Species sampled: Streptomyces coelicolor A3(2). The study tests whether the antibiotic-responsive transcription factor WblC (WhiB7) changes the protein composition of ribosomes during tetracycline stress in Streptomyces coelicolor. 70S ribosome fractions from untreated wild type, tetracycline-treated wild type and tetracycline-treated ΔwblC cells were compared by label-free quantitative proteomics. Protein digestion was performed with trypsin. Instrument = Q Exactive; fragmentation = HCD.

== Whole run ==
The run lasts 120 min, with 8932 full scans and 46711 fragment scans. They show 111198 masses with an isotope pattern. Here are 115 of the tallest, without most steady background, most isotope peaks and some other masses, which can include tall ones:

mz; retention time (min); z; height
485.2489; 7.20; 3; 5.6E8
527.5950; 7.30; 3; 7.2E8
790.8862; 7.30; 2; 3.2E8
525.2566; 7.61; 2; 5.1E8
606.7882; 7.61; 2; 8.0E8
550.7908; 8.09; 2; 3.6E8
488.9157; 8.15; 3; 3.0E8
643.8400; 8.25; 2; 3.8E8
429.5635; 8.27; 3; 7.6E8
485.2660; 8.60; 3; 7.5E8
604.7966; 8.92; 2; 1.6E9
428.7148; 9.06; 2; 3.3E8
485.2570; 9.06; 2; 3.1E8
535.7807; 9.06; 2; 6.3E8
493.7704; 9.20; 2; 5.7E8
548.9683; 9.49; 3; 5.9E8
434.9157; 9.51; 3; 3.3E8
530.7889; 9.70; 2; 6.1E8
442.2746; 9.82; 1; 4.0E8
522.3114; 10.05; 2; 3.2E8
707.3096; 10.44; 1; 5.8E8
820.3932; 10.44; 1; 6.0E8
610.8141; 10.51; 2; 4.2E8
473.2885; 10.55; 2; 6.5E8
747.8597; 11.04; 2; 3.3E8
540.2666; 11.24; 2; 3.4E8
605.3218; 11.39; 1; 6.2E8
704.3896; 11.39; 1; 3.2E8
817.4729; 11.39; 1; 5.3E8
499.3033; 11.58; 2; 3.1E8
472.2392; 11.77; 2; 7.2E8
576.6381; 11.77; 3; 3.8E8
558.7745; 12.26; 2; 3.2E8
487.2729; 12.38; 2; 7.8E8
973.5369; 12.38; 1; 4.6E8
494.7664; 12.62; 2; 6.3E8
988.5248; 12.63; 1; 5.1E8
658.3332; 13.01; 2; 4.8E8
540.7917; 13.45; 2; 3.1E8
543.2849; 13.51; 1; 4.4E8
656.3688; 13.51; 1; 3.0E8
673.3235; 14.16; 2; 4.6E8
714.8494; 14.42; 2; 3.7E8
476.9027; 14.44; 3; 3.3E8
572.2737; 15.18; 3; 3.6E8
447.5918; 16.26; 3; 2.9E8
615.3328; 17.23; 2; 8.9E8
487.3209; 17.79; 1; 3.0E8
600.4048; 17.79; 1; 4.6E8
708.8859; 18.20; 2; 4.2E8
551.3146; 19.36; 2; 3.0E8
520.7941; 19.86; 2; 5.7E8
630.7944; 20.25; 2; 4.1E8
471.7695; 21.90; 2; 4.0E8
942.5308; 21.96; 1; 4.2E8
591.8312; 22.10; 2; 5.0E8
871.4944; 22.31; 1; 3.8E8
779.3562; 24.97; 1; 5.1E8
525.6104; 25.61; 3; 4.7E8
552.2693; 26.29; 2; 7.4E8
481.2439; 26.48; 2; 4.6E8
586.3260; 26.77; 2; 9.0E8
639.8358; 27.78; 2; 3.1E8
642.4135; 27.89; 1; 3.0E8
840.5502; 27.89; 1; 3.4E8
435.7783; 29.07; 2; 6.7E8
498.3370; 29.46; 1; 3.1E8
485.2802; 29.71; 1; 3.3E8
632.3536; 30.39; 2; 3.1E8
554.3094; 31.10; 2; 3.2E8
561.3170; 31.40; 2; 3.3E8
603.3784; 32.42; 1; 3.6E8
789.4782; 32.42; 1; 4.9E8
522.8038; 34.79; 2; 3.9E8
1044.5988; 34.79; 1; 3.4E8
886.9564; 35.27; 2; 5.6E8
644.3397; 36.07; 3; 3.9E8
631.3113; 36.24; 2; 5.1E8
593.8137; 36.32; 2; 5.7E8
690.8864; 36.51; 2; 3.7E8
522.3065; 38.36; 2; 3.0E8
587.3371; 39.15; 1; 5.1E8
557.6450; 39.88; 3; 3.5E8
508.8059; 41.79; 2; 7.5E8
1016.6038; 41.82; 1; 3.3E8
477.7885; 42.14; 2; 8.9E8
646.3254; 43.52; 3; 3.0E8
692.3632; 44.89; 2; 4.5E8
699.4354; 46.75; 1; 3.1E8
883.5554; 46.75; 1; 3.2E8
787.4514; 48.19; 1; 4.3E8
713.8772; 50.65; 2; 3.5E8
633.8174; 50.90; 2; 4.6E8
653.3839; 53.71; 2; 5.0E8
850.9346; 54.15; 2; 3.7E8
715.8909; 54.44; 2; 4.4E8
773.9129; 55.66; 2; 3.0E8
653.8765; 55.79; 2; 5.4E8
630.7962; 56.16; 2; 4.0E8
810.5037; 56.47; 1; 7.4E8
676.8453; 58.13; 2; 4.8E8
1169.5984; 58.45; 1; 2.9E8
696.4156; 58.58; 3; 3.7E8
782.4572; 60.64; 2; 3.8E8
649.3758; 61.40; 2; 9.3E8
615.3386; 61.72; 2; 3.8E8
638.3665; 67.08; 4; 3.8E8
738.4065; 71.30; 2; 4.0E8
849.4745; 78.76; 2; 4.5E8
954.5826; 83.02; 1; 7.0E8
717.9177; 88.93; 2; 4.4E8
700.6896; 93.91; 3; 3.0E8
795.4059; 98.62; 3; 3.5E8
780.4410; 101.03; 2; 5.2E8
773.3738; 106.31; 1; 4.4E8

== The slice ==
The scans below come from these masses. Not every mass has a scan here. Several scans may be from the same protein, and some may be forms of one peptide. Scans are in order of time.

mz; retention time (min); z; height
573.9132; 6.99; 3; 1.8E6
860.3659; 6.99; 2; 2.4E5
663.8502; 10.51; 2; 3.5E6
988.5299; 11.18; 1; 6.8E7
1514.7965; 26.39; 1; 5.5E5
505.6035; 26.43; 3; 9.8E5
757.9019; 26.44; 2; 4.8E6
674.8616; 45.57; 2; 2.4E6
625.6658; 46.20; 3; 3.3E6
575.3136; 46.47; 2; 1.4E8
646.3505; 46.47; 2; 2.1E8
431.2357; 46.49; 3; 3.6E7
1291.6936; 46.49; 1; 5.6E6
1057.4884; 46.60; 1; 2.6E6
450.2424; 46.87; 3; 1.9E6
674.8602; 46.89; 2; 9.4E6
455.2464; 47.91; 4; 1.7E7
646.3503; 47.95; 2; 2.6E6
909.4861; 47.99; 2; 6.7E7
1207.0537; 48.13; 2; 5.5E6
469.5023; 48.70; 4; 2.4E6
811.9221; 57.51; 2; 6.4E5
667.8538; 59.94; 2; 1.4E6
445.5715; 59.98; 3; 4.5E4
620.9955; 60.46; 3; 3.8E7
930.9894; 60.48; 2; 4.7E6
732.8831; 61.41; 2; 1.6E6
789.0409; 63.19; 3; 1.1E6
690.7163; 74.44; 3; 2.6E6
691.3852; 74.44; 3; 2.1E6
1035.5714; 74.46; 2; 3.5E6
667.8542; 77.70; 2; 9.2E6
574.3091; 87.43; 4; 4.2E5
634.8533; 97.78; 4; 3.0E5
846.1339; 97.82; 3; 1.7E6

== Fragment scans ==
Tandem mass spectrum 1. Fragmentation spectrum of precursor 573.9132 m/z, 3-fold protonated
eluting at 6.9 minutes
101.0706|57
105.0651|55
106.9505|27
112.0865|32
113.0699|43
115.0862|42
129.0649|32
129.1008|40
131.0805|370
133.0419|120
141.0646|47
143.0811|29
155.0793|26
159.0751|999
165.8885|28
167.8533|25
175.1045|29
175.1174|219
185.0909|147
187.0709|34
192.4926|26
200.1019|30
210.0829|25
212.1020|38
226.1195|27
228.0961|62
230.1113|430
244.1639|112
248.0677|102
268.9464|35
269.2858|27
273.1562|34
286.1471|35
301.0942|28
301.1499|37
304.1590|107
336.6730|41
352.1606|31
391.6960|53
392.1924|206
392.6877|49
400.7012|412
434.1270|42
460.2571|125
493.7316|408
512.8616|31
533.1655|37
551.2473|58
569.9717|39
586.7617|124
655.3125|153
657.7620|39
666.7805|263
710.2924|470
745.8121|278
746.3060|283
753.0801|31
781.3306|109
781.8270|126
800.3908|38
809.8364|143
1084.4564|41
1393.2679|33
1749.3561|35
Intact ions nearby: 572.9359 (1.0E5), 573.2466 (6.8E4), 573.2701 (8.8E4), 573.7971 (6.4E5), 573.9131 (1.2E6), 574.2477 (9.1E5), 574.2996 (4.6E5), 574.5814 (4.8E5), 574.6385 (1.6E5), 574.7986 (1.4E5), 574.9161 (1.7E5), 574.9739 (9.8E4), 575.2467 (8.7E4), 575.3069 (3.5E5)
Proposed peptide: TGAASC[+57.0215]ADADQPDRER
How sure: 99%
From: Secreted protein (SCO2321, Q9KXJ9)
Peak labels: {"y1+": 175.1174, "y2+": 304.1590, "y3+": 460.2571, "y5++": 336.6730, "y6+": 800.3908, "y6++": 400.7012, "y8++": 493.7316, "y9++": 551.2473, "y10++": 586.7617, "y11++": 666.7805, "y12++": 710.2924, "y13++": 745.8121, "y14++": 781.3306, "y15++": 809.8364, "b2+": 159.0751, "b3+": 230.1113, "b4+": 301.1499, "y2-H2O+": 286.1471, "y5-NH3+": 655.3125, "y6-H2O++": 391.6960, "y6-NH3++": 392.1924, "y9-NH3+": 1084.4564, "b2-H2O+": 141.0646, "b3-H2O+": 212.1020, "a2+": 131.0805, "int. AA-CO": 115.0862, "int. GA": 129.0649, "int. AA": 143.0811, "int. AD": 187.0709, "int. GAA": 200.1019, "int. SC[+57.0215]": 248.0677, "int. SC[+57.0215]AD": 434.1270, "imm(Q)": 101.0706, "imm(R-NH3)": 112.0865, "imm(C(cam))": 133.0419, "y14++ isotope": 781.8270}

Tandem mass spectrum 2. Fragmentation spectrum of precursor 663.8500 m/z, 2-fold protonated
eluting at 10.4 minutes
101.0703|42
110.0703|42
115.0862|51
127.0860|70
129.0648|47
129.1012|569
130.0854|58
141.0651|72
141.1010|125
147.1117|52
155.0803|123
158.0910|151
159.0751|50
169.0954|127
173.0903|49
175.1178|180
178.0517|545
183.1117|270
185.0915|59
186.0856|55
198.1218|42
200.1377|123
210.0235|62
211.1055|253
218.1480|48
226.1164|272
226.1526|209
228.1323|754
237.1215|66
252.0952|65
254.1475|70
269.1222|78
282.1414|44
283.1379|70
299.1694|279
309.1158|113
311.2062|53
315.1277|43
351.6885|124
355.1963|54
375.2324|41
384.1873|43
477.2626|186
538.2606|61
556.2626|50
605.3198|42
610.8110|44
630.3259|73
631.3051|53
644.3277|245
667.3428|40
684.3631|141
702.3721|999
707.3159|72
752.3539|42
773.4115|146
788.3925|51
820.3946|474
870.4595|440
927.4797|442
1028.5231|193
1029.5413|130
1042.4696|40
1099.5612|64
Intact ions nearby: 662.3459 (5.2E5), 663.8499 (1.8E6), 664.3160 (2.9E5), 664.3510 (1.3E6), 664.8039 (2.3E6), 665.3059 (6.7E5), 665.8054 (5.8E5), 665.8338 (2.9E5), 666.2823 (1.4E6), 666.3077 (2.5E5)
Proposed peptide: LNATGPAPQGTTAK
How sure: 99%
From: Secreted protein (SCO2321, Q9KXJ9)
Peak labels: {"y1+": 147.1117, "y2+": 218.1480, "y5+": 477.2626, "y6+": 605.3198, "y7+": 702.3721, "y7++": 351.6885, "y8+": 773.4115, "y9+": 870.4595, "y10+": 927.4797, "y11+": 1028.5231, "y12+": 1099.5612, "b2+": 228.1323, "b3+": 299.1694, "y1-H2O+": 129.1012, "y1-NH3+": 130.0854, "y7-H2O+": 684.3631, "b2-NH3+": 211.1055, "b3-NH3+": 282.1414, "a2+": 200.1377, "int. GP-CO": 127.0860, "int. TG-H2O": 141.0651, "int. PA-CO": 141.1010, "int. GP": 155.0803, "int. NA-CO": 158.0910, "int. TG": 159.0751, "int. PA": 169.0954, "int. AT": 173.0903, "int. NA": 186.0856, "int. PQ-CO": 198.1218, "int. PQ": 226.1164, "int. PQG": 283.1379, "int. PQGT": 384.1873, "imm(Q)": 101.0703}

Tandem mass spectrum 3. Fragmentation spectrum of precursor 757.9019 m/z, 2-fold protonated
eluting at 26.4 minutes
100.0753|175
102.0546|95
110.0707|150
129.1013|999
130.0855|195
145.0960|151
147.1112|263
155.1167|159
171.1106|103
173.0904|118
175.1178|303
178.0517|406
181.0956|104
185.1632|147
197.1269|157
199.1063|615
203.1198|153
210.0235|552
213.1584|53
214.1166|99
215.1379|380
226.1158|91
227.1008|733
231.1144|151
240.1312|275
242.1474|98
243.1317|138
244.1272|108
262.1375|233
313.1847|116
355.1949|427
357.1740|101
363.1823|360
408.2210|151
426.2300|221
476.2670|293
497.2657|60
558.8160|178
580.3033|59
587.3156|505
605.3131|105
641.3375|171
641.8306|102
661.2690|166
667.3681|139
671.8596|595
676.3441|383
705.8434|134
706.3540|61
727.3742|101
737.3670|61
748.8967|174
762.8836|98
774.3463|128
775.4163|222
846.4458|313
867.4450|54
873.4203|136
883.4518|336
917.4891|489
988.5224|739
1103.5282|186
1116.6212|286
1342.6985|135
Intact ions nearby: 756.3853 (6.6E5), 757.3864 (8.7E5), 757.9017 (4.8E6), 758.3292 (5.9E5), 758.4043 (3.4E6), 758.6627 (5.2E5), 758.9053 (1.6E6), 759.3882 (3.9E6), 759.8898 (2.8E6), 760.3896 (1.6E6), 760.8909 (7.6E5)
Proposed peptide: ATPEKAAAVAELTDK
How sure: 99%
From: Large ribosomal subunit protein uL10 (rplJ, P41103)
Peak labels: {"y1+": 147.1112, "y2+": 262.1375, "y3+": 363.1823, "y4+": 476.2670, "y5+": 605.3131, "y6+": 676.3441, "y7+": 775.4163, "y8+": 846.4458, "y9+": 917.4891, "y10+": 988.5224, "y11+": 1116.6212, "y11++": 558.8160, "y13+": 1342.6985, "y13++": 671.8596, "b2+": 173.0904, "y1-H2O+": 129.1013, "y1-NH3+": 130.0855, "y2-H2O+": 244.1272, "b6-H2O+": 580.3033, "a2+": 145.0960, "a3+": 242.1474, "precursor-H2O++": 748.8967, "int. AAA": 214.1166, "int. AAAV": 313.1847, "int. PEK": 355.1949, "int. PEKA": 426.2300, "int. PEKAA": 497.2657, "imm(E)": 102.0546}

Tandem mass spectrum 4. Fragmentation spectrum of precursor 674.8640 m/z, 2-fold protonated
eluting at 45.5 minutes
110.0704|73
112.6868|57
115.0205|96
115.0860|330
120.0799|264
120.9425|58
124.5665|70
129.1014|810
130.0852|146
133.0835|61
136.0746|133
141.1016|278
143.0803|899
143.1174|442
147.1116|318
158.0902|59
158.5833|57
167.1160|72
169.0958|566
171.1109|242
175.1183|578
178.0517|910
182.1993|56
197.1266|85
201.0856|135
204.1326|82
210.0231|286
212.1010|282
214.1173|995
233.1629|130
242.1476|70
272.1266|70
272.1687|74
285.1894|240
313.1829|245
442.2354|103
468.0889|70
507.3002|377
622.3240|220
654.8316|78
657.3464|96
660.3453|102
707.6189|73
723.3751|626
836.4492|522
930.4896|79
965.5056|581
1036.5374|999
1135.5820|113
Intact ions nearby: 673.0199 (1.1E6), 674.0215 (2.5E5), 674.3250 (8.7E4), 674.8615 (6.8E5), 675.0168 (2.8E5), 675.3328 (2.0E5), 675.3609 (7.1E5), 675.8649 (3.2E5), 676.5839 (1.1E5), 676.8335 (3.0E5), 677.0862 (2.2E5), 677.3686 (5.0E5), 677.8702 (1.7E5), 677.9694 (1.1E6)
Proposed peptide: AAAVAELTDK[+57.0215]FR
How sure: 75%
From: Large ribosomal subunit protein uL10 (rplJ, P41103), if the peptide is right
Peak labels: {"y1+": 175.1183, "y3+": 507.3002, "y4+": 622.3240, "y5+": 723.3751, "y6+": 836.4492, "y7+": 965.5056, "y8+": 1036.5374, "b2+": 143.0803, "b3+": 214.1173, "b4+": 313.1829, "y1-NH3+": 158.0902, "a2+": 115.0860, "a4+": 285.1894, "int. AV-CO": 143.1174, "int. AV": 171.1109, "int. AE": 201.0856, "int. AAV": 242.1476, "imm(F)": 120.0799}

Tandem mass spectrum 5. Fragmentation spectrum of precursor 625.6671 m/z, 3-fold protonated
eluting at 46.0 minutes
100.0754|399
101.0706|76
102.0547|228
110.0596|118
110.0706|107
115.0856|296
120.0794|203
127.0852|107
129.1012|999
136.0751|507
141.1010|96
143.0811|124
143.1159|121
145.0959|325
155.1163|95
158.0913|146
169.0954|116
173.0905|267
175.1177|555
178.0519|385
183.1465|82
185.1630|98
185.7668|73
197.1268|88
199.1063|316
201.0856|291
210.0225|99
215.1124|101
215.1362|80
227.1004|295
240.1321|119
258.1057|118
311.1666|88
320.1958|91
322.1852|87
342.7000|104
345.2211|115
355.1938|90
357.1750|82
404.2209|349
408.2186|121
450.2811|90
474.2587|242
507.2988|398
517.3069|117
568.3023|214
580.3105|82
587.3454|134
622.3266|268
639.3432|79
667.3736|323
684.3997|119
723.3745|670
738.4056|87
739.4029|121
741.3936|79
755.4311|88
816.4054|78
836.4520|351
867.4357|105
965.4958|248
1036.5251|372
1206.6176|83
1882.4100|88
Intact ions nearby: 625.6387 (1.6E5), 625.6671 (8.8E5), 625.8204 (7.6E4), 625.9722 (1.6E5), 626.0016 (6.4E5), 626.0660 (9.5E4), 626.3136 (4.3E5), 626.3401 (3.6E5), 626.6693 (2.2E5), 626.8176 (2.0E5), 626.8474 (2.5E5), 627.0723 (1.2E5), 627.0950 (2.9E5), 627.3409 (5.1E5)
Relative to scan 3, the neutral mass is about 360.19 Da heavier. Recurring here: that scan's b2+. Moved by the same mass: scan 3's y1+ to 507.2988 (y3+ here), y2+ to 622.3266 (y4+ here), y3+ to 723.3745 (y5+ here), y4+ to 836.4520 (y6+ here), y5+ to 965.4958 (y7+ here).
Proposed peptide: ATPEKAAAVAELTDK[+57.0215]FR
How sure: 70%
Close rivals: ATPEKAAAVAELTD[+57.0215]KFR, probability 5%
Positional isomers that this scan does not fully resolve.
From: Large ribosomal subunit protein uL10 (rplJ, P41103), if the peptide is right
Peak labels (top candidate): {"y1+": 175.1177, "y2+": 322.1852, "y3+": 507.2988, "y4+": 622.3266, "y5+": 723.3745, "y6+": 836.4520, "y7+": 965.4958, "y8+": 1036.5251, "y9++": 568.3023, "y11++": 639.3432, "b2+": 173.0905, "y1-NH3+": 158.0913, "b6-H2O+": 580.3105, "a2+": 145.0959, "int. PEK": 355.1938, "imm(E)": 102.0547, "imm(F)": 120.0794}

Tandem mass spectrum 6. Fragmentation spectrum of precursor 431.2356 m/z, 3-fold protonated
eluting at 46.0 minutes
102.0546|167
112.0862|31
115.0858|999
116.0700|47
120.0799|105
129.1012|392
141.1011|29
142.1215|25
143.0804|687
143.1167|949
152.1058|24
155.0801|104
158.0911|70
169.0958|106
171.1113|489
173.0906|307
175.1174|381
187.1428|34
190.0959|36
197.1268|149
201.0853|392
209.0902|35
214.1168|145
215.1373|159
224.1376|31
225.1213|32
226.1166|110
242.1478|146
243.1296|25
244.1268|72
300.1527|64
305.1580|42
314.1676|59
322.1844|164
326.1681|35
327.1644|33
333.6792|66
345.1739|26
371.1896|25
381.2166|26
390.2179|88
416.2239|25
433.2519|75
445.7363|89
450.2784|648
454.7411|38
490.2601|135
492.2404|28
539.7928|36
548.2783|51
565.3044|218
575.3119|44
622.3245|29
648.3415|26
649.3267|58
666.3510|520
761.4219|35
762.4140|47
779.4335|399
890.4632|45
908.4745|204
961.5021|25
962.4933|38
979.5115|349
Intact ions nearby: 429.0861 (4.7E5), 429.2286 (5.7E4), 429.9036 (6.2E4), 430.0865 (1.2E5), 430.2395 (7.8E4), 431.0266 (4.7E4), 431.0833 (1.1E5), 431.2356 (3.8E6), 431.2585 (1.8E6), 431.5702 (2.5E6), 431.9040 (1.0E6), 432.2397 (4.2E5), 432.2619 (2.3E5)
Proposed peptide: AAAVAELTDKFR
How sure: 99%
From: Large ribosomal subunit protein uL10 (rplJ, P41103)
Peak labels: {"y1+": 175.1174, "y2+": 322.1844, "y3+": 450.2784, "y4+": 565.3044, "y5+": 666.3510, "y5++": 333.6792, "y6+": 779.4335, "y6++": 390.2179, "y7+": 908.4745, "y7++": 454.7411, "y8+": 979.5115, "y8++": 490.2601, "y9++": 539.7928, "y10++": 575.3119, "b2+": 143.0804, "b3+": 214.1168, "y1-NH3+": 158.0911, "y2-NH3+": 305.1580, "y3-NH3+": 433.2519, "y4-NH3+": 548.2783, "y5-H2O+": 648.3415, "y5-NH3+": 649.3267, "y6-H2O+": 761.4219, "y6-NH3+": 762.4140, "y6-H2O++": 381.2166, "y7-H2O+": 890.4632, "y7-H2O++": 445.7363, "y8-H2O+": 961.5021, "y8-NH3+": 962.4933, "a2+": 115.0858, "int. AV-CO": 143.1167, "int. AV": 171.1113, "int. AE-CO": 173.0906, "int. LT-CO": 187.1428, "int. LT-H2O": 197.1268, "int. AE": 201.0853, "int. LT": 215.1373, "int. EL-H2O": 225.1213, "int. AAV": 242.1478, "int. EL": 243.1296, "int. DK": 244.1268, "int. VAE": 300.1527, "int. AEL": 314.1676, "int. TDK-H2O": 327.1644, "int. TDK": 345.1739, "int. AVAE": 371.1896, "int. TDKF": 492.2404, "imm(E)": 102.0546, "imm(R-NH3)": 112.0862, "imm(F)": 120.0799}

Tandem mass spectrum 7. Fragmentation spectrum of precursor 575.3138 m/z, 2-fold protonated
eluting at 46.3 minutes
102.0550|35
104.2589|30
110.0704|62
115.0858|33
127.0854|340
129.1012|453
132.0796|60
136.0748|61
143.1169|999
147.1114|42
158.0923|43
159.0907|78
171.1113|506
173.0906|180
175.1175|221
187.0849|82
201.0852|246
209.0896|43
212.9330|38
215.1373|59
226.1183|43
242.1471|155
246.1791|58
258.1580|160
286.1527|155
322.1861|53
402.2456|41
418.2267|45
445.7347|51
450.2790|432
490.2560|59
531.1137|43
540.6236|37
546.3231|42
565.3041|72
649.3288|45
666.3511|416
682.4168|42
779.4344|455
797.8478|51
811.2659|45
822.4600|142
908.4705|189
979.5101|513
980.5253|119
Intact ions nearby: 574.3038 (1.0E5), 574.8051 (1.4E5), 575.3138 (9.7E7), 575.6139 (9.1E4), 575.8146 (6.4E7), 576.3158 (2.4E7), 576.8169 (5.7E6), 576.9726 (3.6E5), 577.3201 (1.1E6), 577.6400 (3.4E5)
Against scan 6, the neutral mass is about 142.07 Da lighter. The two peak together, so the shorter may have broken off the longer in the ion source. Recurring here: scan 6's y2+, y3+, y4+, y5+, y6+, y7+, y8+ and y8++.
Proposed peptide: AVAELTDKFR
How sure: 99%
From: Large ribosomal subunit protein uL10 (rplJ, P41103)
Peak labels: {"y1+": 175.1175, "y2+": 322.1861, "y3+": 450.2790, "y4+": 565.3041, "y5+": 666.3511, "y6+": 779.4344, "y7+": 908.4705, "y8+": 979.5101, "y8++": 490.2560, "b2+": 171.1113, "b3+": 242.1471, "y1-NH3+": 158.0923, "y5-NH3+": 649.3288, "y7-H2O++": 445.7347, "a2+": 143.1169, "int. AE-CO": 173.0906, "int. AE": 201.0852, "int. LT": 215.1373, "imm(E)": 102.0550}

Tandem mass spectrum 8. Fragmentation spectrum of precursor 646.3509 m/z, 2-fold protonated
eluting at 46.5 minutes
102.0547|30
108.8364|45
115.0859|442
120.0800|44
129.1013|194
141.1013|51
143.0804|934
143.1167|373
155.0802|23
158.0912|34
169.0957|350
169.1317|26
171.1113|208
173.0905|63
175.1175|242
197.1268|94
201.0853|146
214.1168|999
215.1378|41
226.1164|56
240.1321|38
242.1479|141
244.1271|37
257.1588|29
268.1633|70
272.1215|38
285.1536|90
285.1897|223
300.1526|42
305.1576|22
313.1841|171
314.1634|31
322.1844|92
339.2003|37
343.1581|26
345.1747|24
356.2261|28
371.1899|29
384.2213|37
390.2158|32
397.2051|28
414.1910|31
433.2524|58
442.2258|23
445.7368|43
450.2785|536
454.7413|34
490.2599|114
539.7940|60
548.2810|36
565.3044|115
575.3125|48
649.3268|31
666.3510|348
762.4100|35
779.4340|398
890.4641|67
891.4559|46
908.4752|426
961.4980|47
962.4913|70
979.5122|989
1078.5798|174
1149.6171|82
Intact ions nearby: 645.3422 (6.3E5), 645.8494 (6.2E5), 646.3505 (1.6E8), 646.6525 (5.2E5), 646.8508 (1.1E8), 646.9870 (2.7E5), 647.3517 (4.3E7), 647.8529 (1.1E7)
Same neutral mass as scan 6, at another charge and at about the same time. Shared peaks include that scan's y5+, y6+, y7+, y7++, y8+, y8++, y9++ and y10++.
Proposed peptide: AAAVAELTDKFR
How sure: 99%
From: Large ribosomal subunit protein uL10 (rplJ, P41103)
Peak labels: {"y1+": 175.1175, "y2+": 322.1844, "y3+": 450.2785, "y4+": 565.3044, "y5+": 666.3510, "y6+": 779.4340, "y7+": 908.4752, "y7++": 454.7413, "y8+": 979.5122, "y8++": 490.2599, "y9+": 1078.5798, "y9++": 539.7940, "y10+": 1149.6171, "y10++": 575.3125, "b2+": 143.0804, "b3+": 214.1168, "b4+": 313.1841, "b5+": 384.2213, "y1-NH3+": 158.0912, "y2-NH3+": 305.1576, "y3-NH3+": 433.2524, "y4-NH3+": 548.2810, "y5-NH3+": 649.3268, "y6-NH3+": 762.4100, "y7-H2O+": 890.4641, "y7-NH3+": 891.4559, "y7-H2O++": 445.7368, "y8-H2O+": 961.4980, "y8-NH3+": 962.4913, "a2+": 115.0859, "a4+": 285.1897, "a5+": 356.2261, "int. AV-CO": 143.1167, "int. AV": 171.1113, "int. AE-CO": 173.0905, "int. LT-H2O": 197.1268, "int. AE": 201.0853, "int. LT": 215.1378, "int. AAV": 242.1479, "int. DK": 244.1271, "int. VAE": 300.1526, "int. TDK": 345.1747, "int. AVAE": 371.1899, "imm(E)": 102.0547, "imm(F)": 120.0800}

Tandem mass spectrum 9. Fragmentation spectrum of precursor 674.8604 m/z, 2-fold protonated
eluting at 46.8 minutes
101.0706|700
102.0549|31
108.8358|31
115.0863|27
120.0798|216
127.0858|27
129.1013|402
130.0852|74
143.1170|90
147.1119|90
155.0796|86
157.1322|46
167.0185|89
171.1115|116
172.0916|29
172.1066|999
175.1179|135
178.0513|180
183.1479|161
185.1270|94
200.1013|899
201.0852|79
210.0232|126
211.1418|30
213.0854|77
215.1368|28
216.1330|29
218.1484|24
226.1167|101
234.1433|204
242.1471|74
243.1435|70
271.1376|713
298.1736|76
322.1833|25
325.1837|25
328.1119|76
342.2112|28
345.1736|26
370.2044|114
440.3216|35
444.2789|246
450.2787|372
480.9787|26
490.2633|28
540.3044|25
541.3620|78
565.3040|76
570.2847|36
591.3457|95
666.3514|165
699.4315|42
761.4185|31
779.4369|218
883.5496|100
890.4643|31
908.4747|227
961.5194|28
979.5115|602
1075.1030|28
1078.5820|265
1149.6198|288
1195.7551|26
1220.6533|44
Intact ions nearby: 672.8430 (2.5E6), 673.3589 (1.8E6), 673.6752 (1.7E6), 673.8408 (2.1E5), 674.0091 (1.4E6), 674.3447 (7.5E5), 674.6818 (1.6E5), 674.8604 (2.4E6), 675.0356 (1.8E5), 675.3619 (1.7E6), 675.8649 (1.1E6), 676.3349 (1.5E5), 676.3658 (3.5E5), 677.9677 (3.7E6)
Compared with scan 8, this peptide measures about 57.02 Da heavier. Shared peaks include scan 8's y4+, y5+, y6+, y7+, y8+, y8++, y9+ and y10+. Moved by the same mass: scan 8's b2+ to 200.1013, b3+ to 271.1376, b4+ to 370.2044.
Proposed peptide: [+57.0215]-AAAVAELTDKFR
How sure: 85%
From: Large ribosomal subunit protein uL10 (rplJ, P41103)
Peak labels: {"y1+": 175.1179, "y2+": 322.1833, "y3+": 450.2787, "y4+": 565.3040, "y5+": 666.3514, "y6+": 779.4369, "y7+": 908.4747, "y8+": 979.5115, "y8++": 490.2633, "y9+": 1078.5820, "y10+": 1149.6198, "y11+": 1220.6533, "b2+": 200.1013, "b3+": 271.1376, "b4+": 370.2044, "b6+": 570.2847, "y6-H2O+": 761.4185, "y7-H2O+": 890.4643, "a1+": 101.0706, "a2+": 172.1066, "a3+": 243.1435, "a4+": 342.2112, "int. AV-CO": 143.1170, "int. AV": 171.1115, "int. AE": 201.0852, "int. LT": 215.1368, "int. AAV": 242.1471, "int. TDK": 345.1736, "imm(E)": 102.0549, "imm(F)": 120.0798}

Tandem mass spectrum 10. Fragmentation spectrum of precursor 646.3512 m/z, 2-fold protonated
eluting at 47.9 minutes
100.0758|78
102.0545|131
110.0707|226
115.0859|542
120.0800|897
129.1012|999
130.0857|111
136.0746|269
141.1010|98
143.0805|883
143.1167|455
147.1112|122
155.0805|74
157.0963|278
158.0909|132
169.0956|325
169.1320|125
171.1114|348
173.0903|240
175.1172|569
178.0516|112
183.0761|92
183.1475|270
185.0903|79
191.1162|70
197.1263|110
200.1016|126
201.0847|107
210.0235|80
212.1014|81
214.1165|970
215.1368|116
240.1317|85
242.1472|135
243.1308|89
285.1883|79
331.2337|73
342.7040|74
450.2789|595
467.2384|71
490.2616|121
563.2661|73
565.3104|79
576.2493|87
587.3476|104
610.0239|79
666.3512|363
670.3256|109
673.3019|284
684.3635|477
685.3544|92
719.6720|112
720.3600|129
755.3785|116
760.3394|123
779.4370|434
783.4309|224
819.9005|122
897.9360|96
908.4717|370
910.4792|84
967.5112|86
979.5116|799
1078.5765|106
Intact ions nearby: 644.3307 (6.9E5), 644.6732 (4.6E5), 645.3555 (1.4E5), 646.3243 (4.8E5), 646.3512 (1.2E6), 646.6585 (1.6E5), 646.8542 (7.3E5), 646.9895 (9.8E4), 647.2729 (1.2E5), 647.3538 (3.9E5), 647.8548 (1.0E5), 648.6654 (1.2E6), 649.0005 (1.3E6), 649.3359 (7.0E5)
Same precursor as scan 8. Recurring here: that scan's y3+, y4+, y5+, y6+, y7+, y8+, y8++ and y9+.
Proposed peptide: AAAVAELTDKFR
How sure: 99%
From: Large ribosomal subunit protein uL10 (rplJ, P41103)
Peak labels: {"y1+": 175.1172, "y3+": 450.2789, "y4+": 565.3104, "y5+": 666.3512, "y6+": 779.4370, "y7+": 908.4717, "y8+": 979.5116, "y8++": 490.2616, "y9+": 1078.5765, "b2+": 143.0805, "b3+": 214.1165, "y1-NH3+": 158.0909, "a2+": 115.0859, "int. AV-CO": 143.1167, "int. AV": 171.1114, "int. AE-CO": 173.0903, "int. AE-H2O": 183.0761, "int. LT-H2O": 197.1263, "int. AE": 201.0847, "int. LT": 215.1368, "int. AAV": 242.1472, "int. EL": 243.1308, "imm(E)": 102.0545, "imm(F)": 120.0800}

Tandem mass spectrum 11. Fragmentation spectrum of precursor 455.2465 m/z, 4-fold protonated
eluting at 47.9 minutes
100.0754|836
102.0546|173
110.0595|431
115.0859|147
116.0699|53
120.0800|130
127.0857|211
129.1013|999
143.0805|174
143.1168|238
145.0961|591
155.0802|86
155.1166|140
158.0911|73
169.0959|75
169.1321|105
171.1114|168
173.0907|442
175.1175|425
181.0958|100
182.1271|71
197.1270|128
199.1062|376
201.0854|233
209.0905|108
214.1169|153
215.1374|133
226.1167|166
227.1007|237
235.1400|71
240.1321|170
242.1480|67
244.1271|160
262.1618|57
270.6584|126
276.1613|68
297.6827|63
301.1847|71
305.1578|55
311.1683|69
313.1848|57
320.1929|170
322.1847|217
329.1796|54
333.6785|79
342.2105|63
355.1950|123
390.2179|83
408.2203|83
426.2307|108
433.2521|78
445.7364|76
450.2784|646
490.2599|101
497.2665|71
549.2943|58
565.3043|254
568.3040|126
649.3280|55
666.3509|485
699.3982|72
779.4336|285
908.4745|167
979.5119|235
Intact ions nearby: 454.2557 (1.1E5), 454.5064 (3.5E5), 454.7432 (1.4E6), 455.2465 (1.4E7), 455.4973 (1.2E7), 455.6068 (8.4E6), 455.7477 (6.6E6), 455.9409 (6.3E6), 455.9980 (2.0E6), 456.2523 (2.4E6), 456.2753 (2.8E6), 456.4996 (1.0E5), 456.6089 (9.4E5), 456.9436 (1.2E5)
Compared with scan 3, the neutral mass is about 303.17 Da heavier. Shared peaks include that scan's b2+. Moved by the same mass: scan 3's y1+ to 450.2784 (y3+ here), y2+ to 565.3043 (y4+ here), y3+ to 666.3509 (y5+ here), y4+ to 779.4336 (y6+ here), y5+ to 908.4745 (y7+ here).
Proposed peptide: ATPEKAAAVAELTDKFR
How sure: 99%
From: Large ribosomal subunit protein uL10 (rplJ, P41103)
Peak labels: {"y1+": 175.1175, "y2+": 322.1847, "y3+": 450.2784, "y4+": 565.3043, "y5+": 666.3509, "y5++": 333.6785, "y6+": 779.4336, "y6++": 390.2179, "y7+": 908.4745, "y8+": 979.5119, "y8++": 490.2599, "y15+++": 549.2943, "b2+": 173.0907, "y1-NH3+": 158.0911, "y2-NH3+": 305.1578, "y3-NH3+": 433.2521, "y5-NH3+": 649.3280, "y7-H2O++": 445.7364, "b2-H2O+": 155.0802, "b12-NH3++": 568.3040, "a2+": 145.0961, "a3+": 242.1480, "int. AA-CO": 115.0859, "int. AA": 143.0805, "int. AV-CO": 143.1168, "int. AV": 171.1114, "int. TP-H2O": 181.0958, "int. LT-H2O": 197.1270, "int. TP": 199.1062, "int. AE": 201.0854, "int. PE-H2O": 209.0905, "int. AAA": 214.1169, "int. LT": 215.1374, "int. PE": 227.1007, "int. DK": 244.1271, "int. EKA-H2O": 311.1683, "int. AAAV": 313.1848, "int. EKA": 329.1796, "int. KAAA": 342.2105, "int. PEK": 355.1950, "int. PEKA": 426.2307, "int. PEKAA": 497.2665, "imm(E)": 102.0546, "imm(F)": 120.0800}

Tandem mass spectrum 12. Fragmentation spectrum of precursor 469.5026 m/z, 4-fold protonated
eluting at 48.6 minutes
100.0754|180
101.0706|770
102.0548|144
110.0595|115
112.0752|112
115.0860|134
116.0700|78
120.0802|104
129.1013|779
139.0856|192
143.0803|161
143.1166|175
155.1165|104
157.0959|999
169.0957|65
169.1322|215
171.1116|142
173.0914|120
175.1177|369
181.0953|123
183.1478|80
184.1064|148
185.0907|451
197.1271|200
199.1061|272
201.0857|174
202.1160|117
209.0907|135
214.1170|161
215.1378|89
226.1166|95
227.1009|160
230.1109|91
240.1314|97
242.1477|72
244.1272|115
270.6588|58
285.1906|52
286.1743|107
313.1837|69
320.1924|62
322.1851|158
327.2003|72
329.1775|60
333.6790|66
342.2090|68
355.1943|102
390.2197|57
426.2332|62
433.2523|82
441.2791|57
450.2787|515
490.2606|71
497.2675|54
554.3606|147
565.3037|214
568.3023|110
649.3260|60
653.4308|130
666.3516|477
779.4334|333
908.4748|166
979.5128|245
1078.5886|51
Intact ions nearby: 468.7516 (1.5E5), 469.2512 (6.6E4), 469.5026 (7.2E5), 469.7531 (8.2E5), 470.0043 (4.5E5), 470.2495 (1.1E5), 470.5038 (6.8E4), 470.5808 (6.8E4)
Against scan 11, this peptide measures about 57.02 Da heavier. The peaks in common include scan 11's y4+, y5+, y5++, y6+, y6++, y7+, y8+ and y8++. Shifted by that mass: that scan's b2+ to 230.1109.
Proposed peptide: [+57.0215]-ATPEKAAAVAELTDKFR
How sure: 65%
From: Large ribosomal subunit protein uL10 (rplJ, P41103), if the peptide is right
Peak labels: {"y1+": 175.1177, "y2+": 322.1851, "y3+": 450.2787, "y4+": 565.3037, "y5+": 666.3516, "y5++": 333.6790, "y6+": 779.4334, "y6++": 390.2197, "y7+": 908.4748, "y8+": 979.5128, "y8++": 490.2606, "y9+": 1078.5886, "b2+": 230.1109, "y3-NH3+": 433.2523, "y5-NH3+": 649.3260, "a1+": 101.0706, "a2+": 202.1160, "int. AAA": 214.1170, "int. AAV": 242.1477, "int. AAAV": 313.1837, "int. EKA": 329.1775, "int. KAAA": 342.2090, "int. PEK": 355.1943, "int. PEKA": 426.2332, "int. PEKAA": 497.2675, "int. PEKAAA": 568.3023, "imm(E)": 102.0548, "imm(F)": 120.0802}

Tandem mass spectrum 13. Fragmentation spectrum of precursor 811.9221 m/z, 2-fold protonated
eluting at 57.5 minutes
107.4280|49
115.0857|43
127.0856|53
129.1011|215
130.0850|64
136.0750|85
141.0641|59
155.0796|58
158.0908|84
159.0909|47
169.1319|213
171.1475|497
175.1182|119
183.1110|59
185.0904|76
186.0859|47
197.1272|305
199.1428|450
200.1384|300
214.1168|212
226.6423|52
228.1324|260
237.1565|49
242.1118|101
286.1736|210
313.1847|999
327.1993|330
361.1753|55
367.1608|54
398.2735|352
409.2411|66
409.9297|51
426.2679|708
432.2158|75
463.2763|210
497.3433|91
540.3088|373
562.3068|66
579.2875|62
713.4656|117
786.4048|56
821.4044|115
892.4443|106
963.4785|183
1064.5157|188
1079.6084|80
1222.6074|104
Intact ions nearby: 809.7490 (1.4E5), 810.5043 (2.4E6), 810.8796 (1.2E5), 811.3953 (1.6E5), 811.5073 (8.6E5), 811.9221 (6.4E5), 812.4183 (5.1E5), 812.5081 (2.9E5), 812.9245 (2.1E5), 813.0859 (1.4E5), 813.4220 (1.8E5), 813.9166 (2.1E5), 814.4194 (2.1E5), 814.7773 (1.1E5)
Proposed peptide: VVTTGTTAAELFAGER
How sure: 99%
From: Threonine--tRNA ligase (thrS, Q9L278)
Peak labels: {"y1+": 175.1182, "y3+": 361.1753, "y4+": 432.2158, "y5+": 579.2875, "y7+": 821.4044, "y8+": 892.4443, "y9+": 963.4785, "y10+": 1064.5157, "y12+": 1222.6074, "b2+": 199.1428, "y1-NH3+": 158.0908, "a2+": 171.1475}

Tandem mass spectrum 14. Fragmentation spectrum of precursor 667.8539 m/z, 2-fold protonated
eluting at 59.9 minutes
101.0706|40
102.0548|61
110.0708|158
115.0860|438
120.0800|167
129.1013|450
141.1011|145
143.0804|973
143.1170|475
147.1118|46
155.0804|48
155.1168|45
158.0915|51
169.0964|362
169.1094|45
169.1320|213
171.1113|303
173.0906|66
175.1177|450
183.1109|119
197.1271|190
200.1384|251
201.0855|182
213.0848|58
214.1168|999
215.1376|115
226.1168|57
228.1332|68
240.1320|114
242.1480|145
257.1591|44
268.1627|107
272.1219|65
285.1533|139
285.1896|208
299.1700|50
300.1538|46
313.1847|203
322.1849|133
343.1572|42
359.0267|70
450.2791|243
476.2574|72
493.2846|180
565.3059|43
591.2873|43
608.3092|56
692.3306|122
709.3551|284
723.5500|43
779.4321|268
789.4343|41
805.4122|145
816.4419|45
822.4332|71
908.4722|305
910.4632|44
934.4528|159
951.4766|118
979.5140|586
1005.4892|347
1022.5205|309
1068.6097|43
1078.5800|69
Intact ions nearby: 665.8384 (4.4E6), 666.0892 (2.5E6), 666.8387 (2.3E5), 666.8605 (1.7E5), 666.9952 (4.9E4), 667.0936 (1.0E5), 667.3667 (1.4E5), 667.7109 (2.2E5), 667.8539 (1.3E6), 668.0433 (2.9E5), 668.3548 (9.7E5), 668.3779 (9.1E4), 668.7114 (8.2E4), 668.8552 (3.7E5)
Compared with scan 10, the neutral mass is about 43.01 Da heavier. Shared peaks include scan 10's b2+, b3+ and y1+. Shifted by that mass: scan 10's y3+ to 493.2846, y4+ to 608.3092, y5+ to 709.3551, y6+ to 822.4332, y7+ to 951.4766.
Proposed peptide: AAAVAELTDK[+43.0058]FR
How sure: 90%
From: Large ribosomal subunit protein uL10 (rplJ, P41103)
Peak labels: {"y1+": 175.1177, "y2+": 322.1849, "y3+": 493.2846, "y4+": 608.3092, "y5+": 709.3551, "y6+": 822.4332, "y7+": 951.4766, "y8+": 1022.5205, "b2+": 143.0804, "b3+": 214.1168, "b4+": 313.1847, "y1-NH3+": 158.0915, "y3-NH3+": 476.2574, "y4-NH3+": 591.2873, "y5-NH3+": 692.3306, "y6-NH3+": 805.4122, "y7-NH3+": 934.4528, "y8-NH3+": 1005.4892, "a2+": 115.0860, "a4+": 285.1896, "int. AV-CO": 143.1170, "int. AV": 171.1113, "int. AE-CO": 173.0906, "int. LT-H2O": 197.1271, "int. AE": 201.0855, "int. LT": 215.1376, "int. AAV": 242.1480, "int. VAE": 300.1538, "imm(E)": 102.0548, "imm(F)": 120.0800}

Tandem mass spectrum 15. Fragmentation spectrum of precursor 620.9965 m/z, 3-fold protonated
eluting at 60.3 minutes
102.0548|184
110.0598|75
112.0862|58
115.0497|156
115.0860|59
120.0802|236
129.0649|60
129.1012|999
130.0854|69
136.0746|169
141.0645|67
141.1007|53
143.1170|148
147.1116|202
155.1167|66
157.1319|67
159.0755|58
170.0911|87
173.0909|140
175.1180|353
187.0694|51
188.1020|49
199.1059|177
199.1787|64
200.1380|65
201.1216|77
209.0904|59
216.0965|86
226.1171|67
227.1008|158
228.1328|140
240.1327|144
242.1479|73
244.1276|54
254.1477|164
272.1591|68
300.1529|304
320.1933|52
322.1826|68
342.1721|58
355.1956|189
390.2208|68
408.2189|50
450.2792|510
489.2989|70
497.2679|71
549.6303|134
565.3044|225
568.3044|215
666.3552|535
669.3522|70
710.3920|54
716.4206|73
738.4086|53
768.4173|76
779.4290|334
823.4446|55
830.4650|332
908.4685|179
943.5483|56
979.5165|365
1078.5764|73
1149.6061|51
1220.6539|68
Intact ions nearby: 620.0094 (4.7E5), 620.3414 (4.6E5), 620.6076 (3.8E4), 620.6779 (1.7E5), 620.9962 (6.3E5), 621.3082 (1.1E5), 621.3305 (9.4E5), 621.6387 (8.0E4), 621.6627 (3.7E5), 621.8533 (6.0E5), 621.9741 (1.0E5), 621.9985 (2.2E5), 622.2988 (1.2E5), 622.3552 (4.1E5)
Relative to scan 11, this peptide measures about 43.01 Da heavier. The peaks in common include that scan's y2+, y3+, y4+, y5+, y6+, y6++, y7+ and y8+. Moved by the same mass: scan 11's b2+ to 216.0965.
Proposed peptide: [+43.0058]-ATPEKAAAVAELTDKFR
How sure: 90%
From: Large ribosomal subunit protein uL10 (rplJ, P41103)
Peak labels: {"y1+": 175.1180, "y2+": 322.1826, "y3+": 450.2792, "y4+": 565.3044, "y5+": 666.3552, "y6+": 779.4290, "y6++": 390.2208, "y7+": 908.4685, "y8+": 979.5165, "y9+": 1078.5764, "y10+": 1149.6061, "y11+": 1220.6539, "y13++": 710.3920, "y15++": 823.4446, "b1+": 115.0497, "b2+": 216.0965, "a2+": 188.1020, "int. AAV": 242.1479, "int. VAE": 300.1529, "int. PEK": 355.1956, "int. PEKAA": 497.2679, "int. PEKAAA": 568.3044, "imm(E)": 102.0548, "imm(R-NH3)": 112.0862, "imm(F)": 120.0802}

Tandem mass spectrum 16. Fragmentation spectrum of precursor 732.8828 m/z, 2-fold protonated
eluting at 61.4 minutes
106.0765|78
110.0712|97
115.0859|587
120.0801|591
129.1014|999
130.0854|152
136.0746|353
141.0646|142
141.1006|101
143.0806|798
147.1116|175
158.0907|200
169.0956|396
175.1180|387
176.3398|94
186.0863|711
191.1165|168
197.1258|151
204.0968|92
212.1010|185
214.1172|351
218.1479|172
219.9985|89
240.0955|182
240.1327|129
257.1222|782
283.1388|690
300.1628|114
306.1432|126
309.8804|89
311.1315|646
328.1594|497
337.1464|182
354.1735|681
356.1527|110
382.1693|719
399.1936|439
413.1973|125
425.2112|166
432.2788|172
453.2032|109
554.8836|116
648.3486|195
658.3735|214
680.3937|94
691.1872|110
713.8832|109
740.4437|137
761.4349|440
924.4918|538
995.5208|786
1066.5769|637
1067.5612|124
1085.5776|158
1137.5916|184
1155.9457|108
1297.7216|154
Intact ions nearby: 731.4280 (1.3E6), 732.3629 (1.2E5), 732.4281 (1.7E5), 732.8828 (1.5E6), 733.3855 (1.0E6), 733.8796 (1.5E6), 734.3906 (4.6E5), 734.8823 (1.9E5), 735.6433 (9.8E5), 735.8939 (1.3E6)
Proposed peptide: AAANAAAYLTDTLAK
How sure: 99%
From: Secreted protein (SCO2321, Q9KXJ9)
Peak labels: {"y1+": 147.1116, "y2+": 218.1479, "y4+": 432.2788, "y6+": 648.3486, "y7+": 761.4349, "y8+": 924.4918, "y10+": 1066.5769, "b2+": 143.0806, "b3+": 214.1172, "b4+": 328.1594, "b5+": 399.1936, "y1-H2O+": 129.1014, "y1-NH3+": 130.0854, "b4-NH3+": 311.1315, "b5-NH3+": 382.1693, "b6-NH3+": 453.2032, "a2+": 115.0859, "a4+": 300.1628, "int. AN-CO": 158.0907, "int. AN": 186.0863, "int. AAN": 257.1222, "int. AAY": 306.1432, "imm(Y)": 136.0746}

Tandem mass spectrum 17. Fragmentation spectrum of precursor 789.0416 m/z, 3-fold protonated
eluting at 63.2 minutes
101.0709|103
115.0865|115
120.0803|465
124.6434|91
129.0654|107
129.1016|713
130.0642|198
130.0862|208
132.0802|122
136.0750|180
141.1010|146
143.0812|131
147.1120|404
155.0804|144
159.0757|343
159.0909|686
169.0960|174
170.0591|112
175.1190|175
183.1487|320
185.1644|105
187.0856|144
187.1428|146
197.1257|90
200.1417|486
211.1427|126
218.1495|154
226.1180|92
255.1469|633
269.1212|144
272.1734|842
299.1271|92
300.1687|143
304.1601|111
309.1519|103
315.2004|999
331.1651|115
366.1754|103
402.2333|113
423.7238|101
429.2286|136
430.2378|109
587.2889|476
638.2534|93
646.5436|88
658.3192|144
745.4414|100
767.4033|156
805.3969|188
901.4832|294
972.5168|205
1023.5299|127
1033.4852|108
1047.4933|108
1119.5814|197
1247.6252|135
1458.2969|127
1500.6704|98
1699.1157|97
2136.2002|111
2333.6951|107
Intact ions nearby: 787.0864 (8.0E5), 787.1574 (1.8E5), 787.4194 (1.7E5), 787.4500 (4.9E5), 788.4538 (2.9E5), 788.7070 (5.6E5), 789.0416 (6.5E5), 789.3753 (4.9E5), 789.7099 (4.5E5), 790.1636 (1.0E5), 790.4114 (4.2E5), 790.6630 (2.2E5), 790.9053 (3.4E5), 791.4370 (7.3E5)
Proposed peptide: WLTDQQC[+57.0215]ANGAFAPFRADPAK isolated at M+1
How sure: 85%
From: Secreted protein (SCO2321, Q9KXJ9)
Peak labels: {"y1+": 147.1120, "y2+": 218.1495, "y3+": 315.2004, "y8+": 901.4832, "y9+": 972.5168, "y10+": 1119.5814, "b2+": 300.1687, "y1-H2O+": 129.1016, "y1-NH3+": 130.0862, "a2+": 272.1734, "int. PFRAD": 587.2889, "imm(Q)": 101.0709, "imm(F)": 120.0803, "imm(W)": 159.0909}

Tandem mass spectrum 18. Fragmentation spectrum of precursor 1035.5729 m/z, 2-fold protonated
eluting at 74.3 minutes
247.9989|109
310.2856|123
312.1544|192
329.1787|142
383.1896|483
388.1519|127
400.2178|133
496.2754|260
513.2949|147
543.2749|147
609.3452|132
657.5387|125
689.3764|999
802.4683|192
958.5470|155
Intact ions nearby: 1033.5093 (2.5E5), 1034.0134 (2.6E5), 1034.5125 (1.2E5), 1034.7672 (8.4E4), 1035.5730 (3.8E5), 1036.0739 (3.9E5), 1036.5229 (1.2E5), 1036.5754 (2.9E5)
Proposed peptide: QSLALLAQDTAGVIPSSTAVK
How sure: 90%
From: Secreted protein (SCO2321, Q9KXJ9)
Peak labels: {"y7+": 689.3764, "y8+": 802.4683, "y10+": 958.5470, "b3+": 329.1787, "b4+": 400.2178, "b5+": 513.2949, "b3-NH3+": 312.1544, "b4-NH3+": 383.1896, "b5-NH3+": 496.2754, "b6-NH3+": 609.3452, "int. PSSTAV": 543.2749}

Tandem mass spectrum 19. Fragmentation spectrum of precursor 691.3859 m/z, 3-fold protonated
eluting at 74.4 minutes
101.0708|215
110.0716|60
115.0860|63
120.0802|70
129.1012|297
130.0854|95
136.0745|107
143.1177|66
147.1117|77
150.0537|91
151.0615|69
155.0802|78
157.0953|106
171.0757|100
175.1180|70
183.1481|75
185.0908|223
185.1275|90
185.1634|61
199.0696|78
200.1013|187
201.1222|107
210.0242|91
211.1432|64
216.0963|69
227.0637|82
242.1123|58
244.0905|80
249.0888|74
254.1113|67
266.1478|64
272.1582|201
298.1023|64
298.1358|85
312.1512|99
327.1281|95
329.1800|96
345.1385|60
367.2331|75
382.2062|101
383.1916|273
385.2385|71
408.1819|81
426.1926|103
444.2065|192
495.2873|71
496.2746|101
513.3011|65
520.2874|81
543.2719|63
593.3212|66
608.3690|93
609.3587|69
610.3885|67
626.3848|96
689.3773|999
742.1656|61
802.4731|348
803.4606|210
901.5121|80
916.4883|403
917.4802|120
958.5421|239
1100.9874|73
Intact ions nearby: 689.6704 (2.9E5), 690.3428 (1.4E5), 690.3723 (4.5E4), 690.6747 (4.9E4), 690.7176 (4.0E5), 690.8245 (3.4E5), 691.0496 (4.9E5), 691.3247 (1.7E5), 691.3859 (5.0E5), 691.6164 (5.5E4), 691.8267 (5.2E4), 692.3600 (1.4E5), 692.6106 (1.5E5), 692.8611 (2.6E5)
Proposed peptide: QSLALLAQDTAGVIPSSTAVK isolated at M+2
How sure: 90%
From: Secreted protein (SCO2321, Q9KXJ9)
Peak labels: {"y1+": 147.1117, "y7+": 689.3773, "y10+": 958.5421, "b2+": 216.0963, "b3+": 329.1800, "b5+": 513.3011, "b6+": 626.3848, "y1-H2O+": 129.1012, "y1-NH3+": 130.0854, "y4-NH3++": 201.1222, "b2-NH3+": 199.0696, "b3-NH3+": 312.1512, "b4-H2O+": 382.2062, "b4-NH3+": 383.1916, "b5-H2O+": 495.2873, "b5-NH3+": 496.2746, "b6-H2O+": 608.3690, "b6-NH3+": 609.3587, "a1+": 101.0708, "int. GV": 157.0953, "int. IP-CO": 183.1481, "int. PS": 185.0908, "int. LA": 185.1275, "int. AQ": 200.1013, "int. IP": 211.1432, "int. QD": 244.0905, "int. SLA": 272.1582, "int. QDT-H2O": 327.1281, "int. QDT": 345.1385, "int. GVIP": 367.2331, "int. PSSTA": 444.2065, "int. PSSTAV": 543.2719}

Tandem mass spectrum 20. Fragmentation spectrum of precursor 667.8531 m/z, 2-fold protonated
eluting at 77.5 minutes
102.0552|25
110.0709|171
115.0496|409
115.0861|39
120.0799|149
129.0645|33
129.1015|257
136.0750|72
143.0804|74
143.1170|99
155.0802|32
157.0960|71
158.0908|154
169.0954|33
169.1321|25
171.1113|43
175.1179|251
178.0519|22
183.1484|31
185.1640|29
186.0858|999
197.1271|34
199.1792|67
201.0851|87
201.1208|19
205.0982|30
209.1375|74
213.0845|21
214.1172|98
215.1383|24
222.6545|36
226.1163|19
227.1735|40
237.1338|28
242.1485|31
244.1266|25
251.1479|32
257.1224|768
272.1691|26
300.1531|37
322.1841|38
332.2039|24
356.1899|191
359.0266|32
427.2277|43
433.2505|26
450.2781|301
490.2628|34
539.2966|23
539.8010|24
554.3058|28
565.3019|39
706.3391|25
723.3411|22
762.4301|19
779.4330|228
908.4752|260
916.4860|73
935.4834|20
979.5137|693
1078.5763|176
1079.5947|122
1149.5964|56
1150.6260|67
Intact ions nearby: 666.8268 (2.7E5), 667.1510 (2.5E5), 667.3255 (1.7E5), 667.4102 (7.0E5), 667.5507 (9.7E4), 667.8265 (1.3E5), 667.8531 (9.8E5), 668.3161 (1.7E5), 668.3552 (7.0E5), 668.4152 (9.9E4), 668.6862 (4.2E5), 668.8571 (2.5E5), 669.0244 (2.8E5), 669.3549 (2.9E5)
Relative to scan 9, the neutral mass is about 14.01 Da lighter. The peaks in common include that scan's y2+, y3+, y4+, y6+, y7+, y8+, y8++ and y9+. Moved by the same mass: scan 9's b2+ to 186.0858, b3+ to 257.1224, b4+ to 356.1899.
Proposed peptide: [+43.0058]-AAAVAELTDKFR
How sure: 90%
From: Large ribosomal subunit protein uL10 (rplJ, P41103)
Peak labels: {"y1+": 175.1179, "y2+": 322.1841, "y3+": 450.2781, "y4+": 565.3019, "y6+": 779.4330, "y7+": 908.4752, "y8+": 979.5137, "y8++": 490.2628, "y9+": 1078.5763, "y9++": 539.8010, "b1+": 115.0496, "b2+": 186.0858, "b3+": 257.1224, "b4+": 356.1899, "b5+": 427.2277, "y3-NH3+": 433.2505, "a2+": 158.0908, "int. AA-CO": 115.0861, "int. AA": 143.0804, "int. AV-CO": 143.1170, "int. AV": 171.1113, "int. LT-H2O": 197.1271, "int. AE": 201.0851, "int. LT": 215.1383, "int. AAV": 242.1485, "int. DK": 244.1266, "int. VAE": 300.1531, "imm(E)": 102.0552, "imm(F)": 120.0799}

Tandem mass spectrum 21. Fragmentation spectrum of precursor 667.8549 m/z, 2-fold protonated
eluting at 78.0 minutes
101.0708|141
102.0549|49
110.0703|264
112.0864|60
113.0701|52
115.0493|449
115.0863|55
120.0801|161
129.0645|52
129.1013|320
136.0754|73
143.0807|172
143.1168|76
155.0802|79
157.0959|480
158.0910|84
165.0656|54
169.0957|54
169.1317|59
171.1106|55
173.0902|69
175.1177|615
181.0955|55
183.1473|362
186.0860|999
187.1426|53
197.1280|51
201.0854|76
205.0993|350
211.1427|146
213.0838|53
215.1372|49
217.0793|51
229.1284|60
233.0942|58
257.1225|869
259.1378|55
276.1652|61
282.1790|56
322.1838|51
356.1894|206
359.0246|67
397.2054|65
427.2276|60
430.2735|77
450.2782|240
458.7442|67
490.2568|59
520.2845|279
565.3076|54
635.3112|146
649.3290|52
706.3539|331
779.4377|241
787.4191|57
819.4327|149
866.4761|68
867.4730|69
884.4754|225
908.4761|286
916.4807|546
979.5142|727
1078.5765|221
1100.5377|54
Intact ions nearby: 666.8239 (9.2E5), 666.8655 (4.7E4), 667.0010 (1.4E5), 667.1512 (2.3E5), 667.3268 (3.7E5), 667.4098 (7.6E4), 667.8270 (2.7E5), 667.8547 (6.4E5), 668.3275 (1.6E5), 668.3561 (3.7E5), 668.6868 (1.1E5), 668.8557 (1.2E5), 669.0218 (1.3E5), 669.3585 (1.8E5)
Same precursor as scan 20. The peaks in common include scan 20's y2+, y3+, y4+, y6+, y7+, y8+, y8++ and y9+.
Proposed peptide: [+43.0058]-AAAVAELTDKFR
How sure: 90%
From: Large ribosomal subunit protein uL10 (rplJ, P41103)
Peak labels: {"y1+": 175.1177, "y2+": 322.1838, "y3+": 450.2782, "y4+": 565.3076, "y6+": 779.4377, "y7+": 908.4761, "y8+": 979.5142, "y8++": 490.2568, "y9+": 1078.5765, "b1+": 115.0493, "b2+": 186.0860, "b3+": 257.1225, "b4+": 356.1894, "b5+": 427.2276, "y5-NH3+": 649.3290, "a2+": 158.0910, "a3+": 229.1284, "int. AA-CO": 115.0863, "int. AA": 143.0807, "int. AV-CO": 143.1168, "int. AV": 171.1106, "int. AE-CO": 173.0902, "int. LT-CO": 187.1426, "int. LT-H2O": 197.1280, "int. AE": 201.0854, "int. LT": 215.1372, "int. TD": 217.0793, "imm(E)": 102.0549, "imm(R-NH3)": 112.0864, "imm(F)": 120.0801}

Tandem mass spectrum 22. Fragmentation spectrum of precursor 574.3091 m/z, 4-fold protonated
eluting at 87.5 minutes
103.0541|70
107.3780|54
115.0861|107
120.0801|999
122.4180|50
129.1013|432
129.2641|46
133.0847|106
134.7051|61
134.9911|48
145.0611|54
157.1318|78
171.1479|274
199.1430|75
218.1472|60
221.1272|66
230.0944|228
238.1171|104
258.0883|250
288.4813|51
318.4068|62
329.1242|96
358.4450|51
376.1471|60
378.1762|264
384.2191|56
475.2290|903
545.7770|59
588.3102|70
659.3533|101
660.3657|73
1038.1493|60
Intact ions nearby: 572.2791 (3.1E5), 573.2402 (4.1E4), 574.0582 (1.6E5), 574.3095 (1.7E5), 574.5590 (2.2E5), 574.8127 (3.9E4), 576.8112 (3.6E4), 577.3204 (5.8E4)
Proposed peptide: VVKDGKSPYDALLTFALPC[+57.0215]AK isolated at M+1
How sure: 90%
From: Secreted protein (SCO2321, Q9KXJ9)
Peak labels: {"y2+": 218.1472, "y3+": 378.1762, "y4+": 475.2290, "y4++": 238.1171, "y5+": 588.3102, "y6+": 659.3533, "b2+": 199.1430, "y1-H2O+": 129.1013, "a2+": 171.1479, "int. PC[+57.0215]-CO": 230.0944, "int. PC[+57.0215]": 258.0883, "int. PC[+57.0215]A": 329.1242, "int. PYD": 376.1471, "imm(F)": 120.0801}

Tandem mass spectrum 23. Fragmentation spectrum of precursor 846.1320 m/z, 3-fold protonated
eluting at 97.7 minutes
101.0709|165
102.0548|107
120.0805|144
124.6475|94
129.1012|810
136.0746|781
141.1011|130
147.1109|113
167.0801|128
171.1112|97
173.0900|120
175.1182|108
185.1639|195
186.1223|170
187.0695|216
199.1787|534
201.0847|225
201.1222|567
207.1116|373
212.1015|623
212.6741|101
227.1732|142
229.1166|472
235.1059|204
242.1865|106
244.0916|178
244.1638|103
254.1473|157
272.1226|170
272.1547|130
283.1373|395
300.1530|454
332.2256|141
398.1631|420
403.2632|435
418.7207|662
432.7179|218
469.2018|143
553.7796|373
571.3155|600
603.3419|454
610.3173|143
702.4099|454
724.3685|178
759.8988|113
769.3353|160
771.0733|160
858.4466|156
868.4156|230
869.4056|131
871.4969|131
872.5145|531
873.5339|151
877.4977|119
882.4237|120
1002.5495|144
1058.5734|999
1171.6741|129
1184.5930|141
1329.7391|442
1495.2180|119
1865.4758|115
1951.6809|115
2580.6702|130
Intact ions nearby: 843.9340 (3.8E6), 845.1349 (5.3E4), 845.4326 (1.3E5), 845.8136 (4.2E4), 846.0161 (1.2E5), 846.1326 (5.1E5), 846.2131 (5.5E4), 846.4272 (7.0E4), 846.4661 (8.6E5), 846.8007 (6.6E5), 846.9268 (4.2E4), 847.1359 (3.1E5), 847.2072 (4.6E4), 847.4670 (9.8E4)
Proposed peptide: LLPNADATAAGVLGTLGEGLVAEAGKK
How sure: 90%
From: Secreted protein (SCO2321, Q9KXJ9)
Peak labels: {"y1+": 147.1109, "y3+": 332.2256, "y4+": 403.2632, "y6+": 603.3419, "y7+": 702.4099, "y9+": 872.5145, "y11+": 1058.5734, "y12+": 1171.6741, "y14+": 1329.7391, "b2+": 227.1732, "y1-H2O+": 129.1012, "a2+": 199.1787, "int. GEG": 244.0916, "int. AEA": 272.1226, "int. PNA": 283.1373, "int. LGE": 300.1530, "int. PNAD": 398.1631, "int. PNADA": 469.2018, "imm(E)": 102.0548}

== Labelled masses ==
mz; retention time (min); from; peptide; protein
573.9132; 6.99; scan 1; TGAASC[+57.0215]ADADQPDRER; Secreted protein (Q9KXJ9)
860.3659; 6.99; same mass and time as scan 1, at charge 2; TGAASC[+57.0215]ADADQPDRER; Secreted protein (Q9KXJ9)
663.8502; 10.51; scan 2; LNATGPAPQGTTAK; Secreted protein (Q9KXJ9)
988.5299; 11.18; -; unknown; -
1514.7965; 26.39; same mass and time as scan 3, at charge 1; ATPEKAAAVAELTDK; rplJ
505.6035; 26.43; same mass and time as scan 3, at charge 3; ATPEKAAAVAELTDK; rplJ
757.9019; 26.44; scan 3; ATPEKAAAVAELTDK; rplJ
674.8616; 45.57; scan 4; AAAVAELTDK[+57.0215]FR (uncertain); rplJ, if the peptide is right
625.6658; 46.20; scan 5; ATPEKAAAVAELTDK[+57.0215]FR (uncertain); rplJ, if the peptide is right
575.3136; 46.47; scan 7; AVAELTDKFR; rplJ
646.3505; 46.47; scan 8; AAAVAELTDKFR; rplJ
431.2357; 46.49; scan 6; AAAVAELTDKFR; rplJ
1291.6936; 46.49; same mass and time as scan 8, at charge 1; AAAVAELTDKFR; rplJ
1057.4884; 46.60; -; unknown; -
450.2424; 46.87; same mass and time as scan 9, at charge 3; [+57.0215]-AAAVAELTDKFR; rplJ
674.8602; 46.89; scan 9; [+57.0215]-AAAVAELTDKFR; rplJ
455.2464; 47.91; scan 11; ATPEKAAAVAELTDKFR; rplJ
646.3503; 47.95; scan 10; AAAVAELTDKFR; rplJ
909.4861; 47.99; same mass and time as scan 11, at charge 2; ATPEKAAAVAELTDKFR; rplJ
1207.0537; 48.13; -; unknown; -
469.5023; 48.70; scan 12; [+57.0215]-ATPEKAAAVAELTDKFR (uncertain); rplJ, if the peptide is right
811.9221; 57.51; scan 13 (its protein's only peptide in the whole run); VVTTGTTAAELFAGER; thrS (rests on one peptide)
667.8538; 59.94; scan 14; AAAVAELTDK[+43.0058]FR; rplJ
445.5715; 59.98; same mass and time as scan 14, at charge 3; AAAVAELTDK[+43.0058]FR; rplJ
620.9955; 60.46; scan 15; [+43.0058]-ATPEKAAAVAELTDKFR; rplJ
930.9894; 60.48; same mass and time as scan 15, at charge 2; [+43.0058]-ATPEKAAAVAELTDKFR; rplJ
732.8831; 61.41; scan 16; AAANAAAYLTDTLAK; Secreted protein (Q9KXJ9)
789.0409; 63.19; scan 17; WLTDQQC[+57.0215]ANGAFAPFRADPAK isolated at M+1; Secreted protein (Q9KXJ9)
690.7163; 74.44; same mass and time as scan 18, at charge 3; QSLALLAQDTAGVIPSSTAVK; Secreted protein (Q9KXJ9)
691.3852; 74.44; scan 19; QSLALLAQDTAGVIPSSTAVK isolated at M+2; Secreted protein (Q9KXJ9)
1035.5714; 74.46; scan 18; QSLALLAQDTAGVIPSSTAVK; Secreted protein (Q9KXJ9)
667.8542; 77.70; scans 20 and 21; [+43.0058]-AAAVAELTDKFR; rplJ
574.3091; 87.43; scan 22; VVKDGKSPYDALLTFALPC[+57.0215]AK isolated at M+1; Secreted protein (Q9KXJ9)
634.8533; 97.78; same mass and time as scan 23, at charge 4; LLPNADATAAGVLGTLGEGLVAEAGKK; Secreted protein (Q9KXJ9)
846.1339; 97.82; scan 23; LLPNADATAAGVLGTLGEGLVAEAGKK; Secreted protein (Q9KXJ9)

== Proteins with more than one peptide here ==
- Scans 1, 2, 16, 17, 18, 19, 22 and 23: 7 peptides of Secreted protein (SCO2321, Q9KXJ9). These scans cover residues 58-99, 176-196, 213-270 and 355-368 of its 419 residues.
- Scans 3, 6, 7, 8, 9, 10, 11, 14, 15, 20 and 21: 4 peptides of Large ribosomal subunit protein uL10 (rplJ, P41103). These scans cover residues 2-18 of its 176 residues. Scans 4, 5 and 12 may belong here too.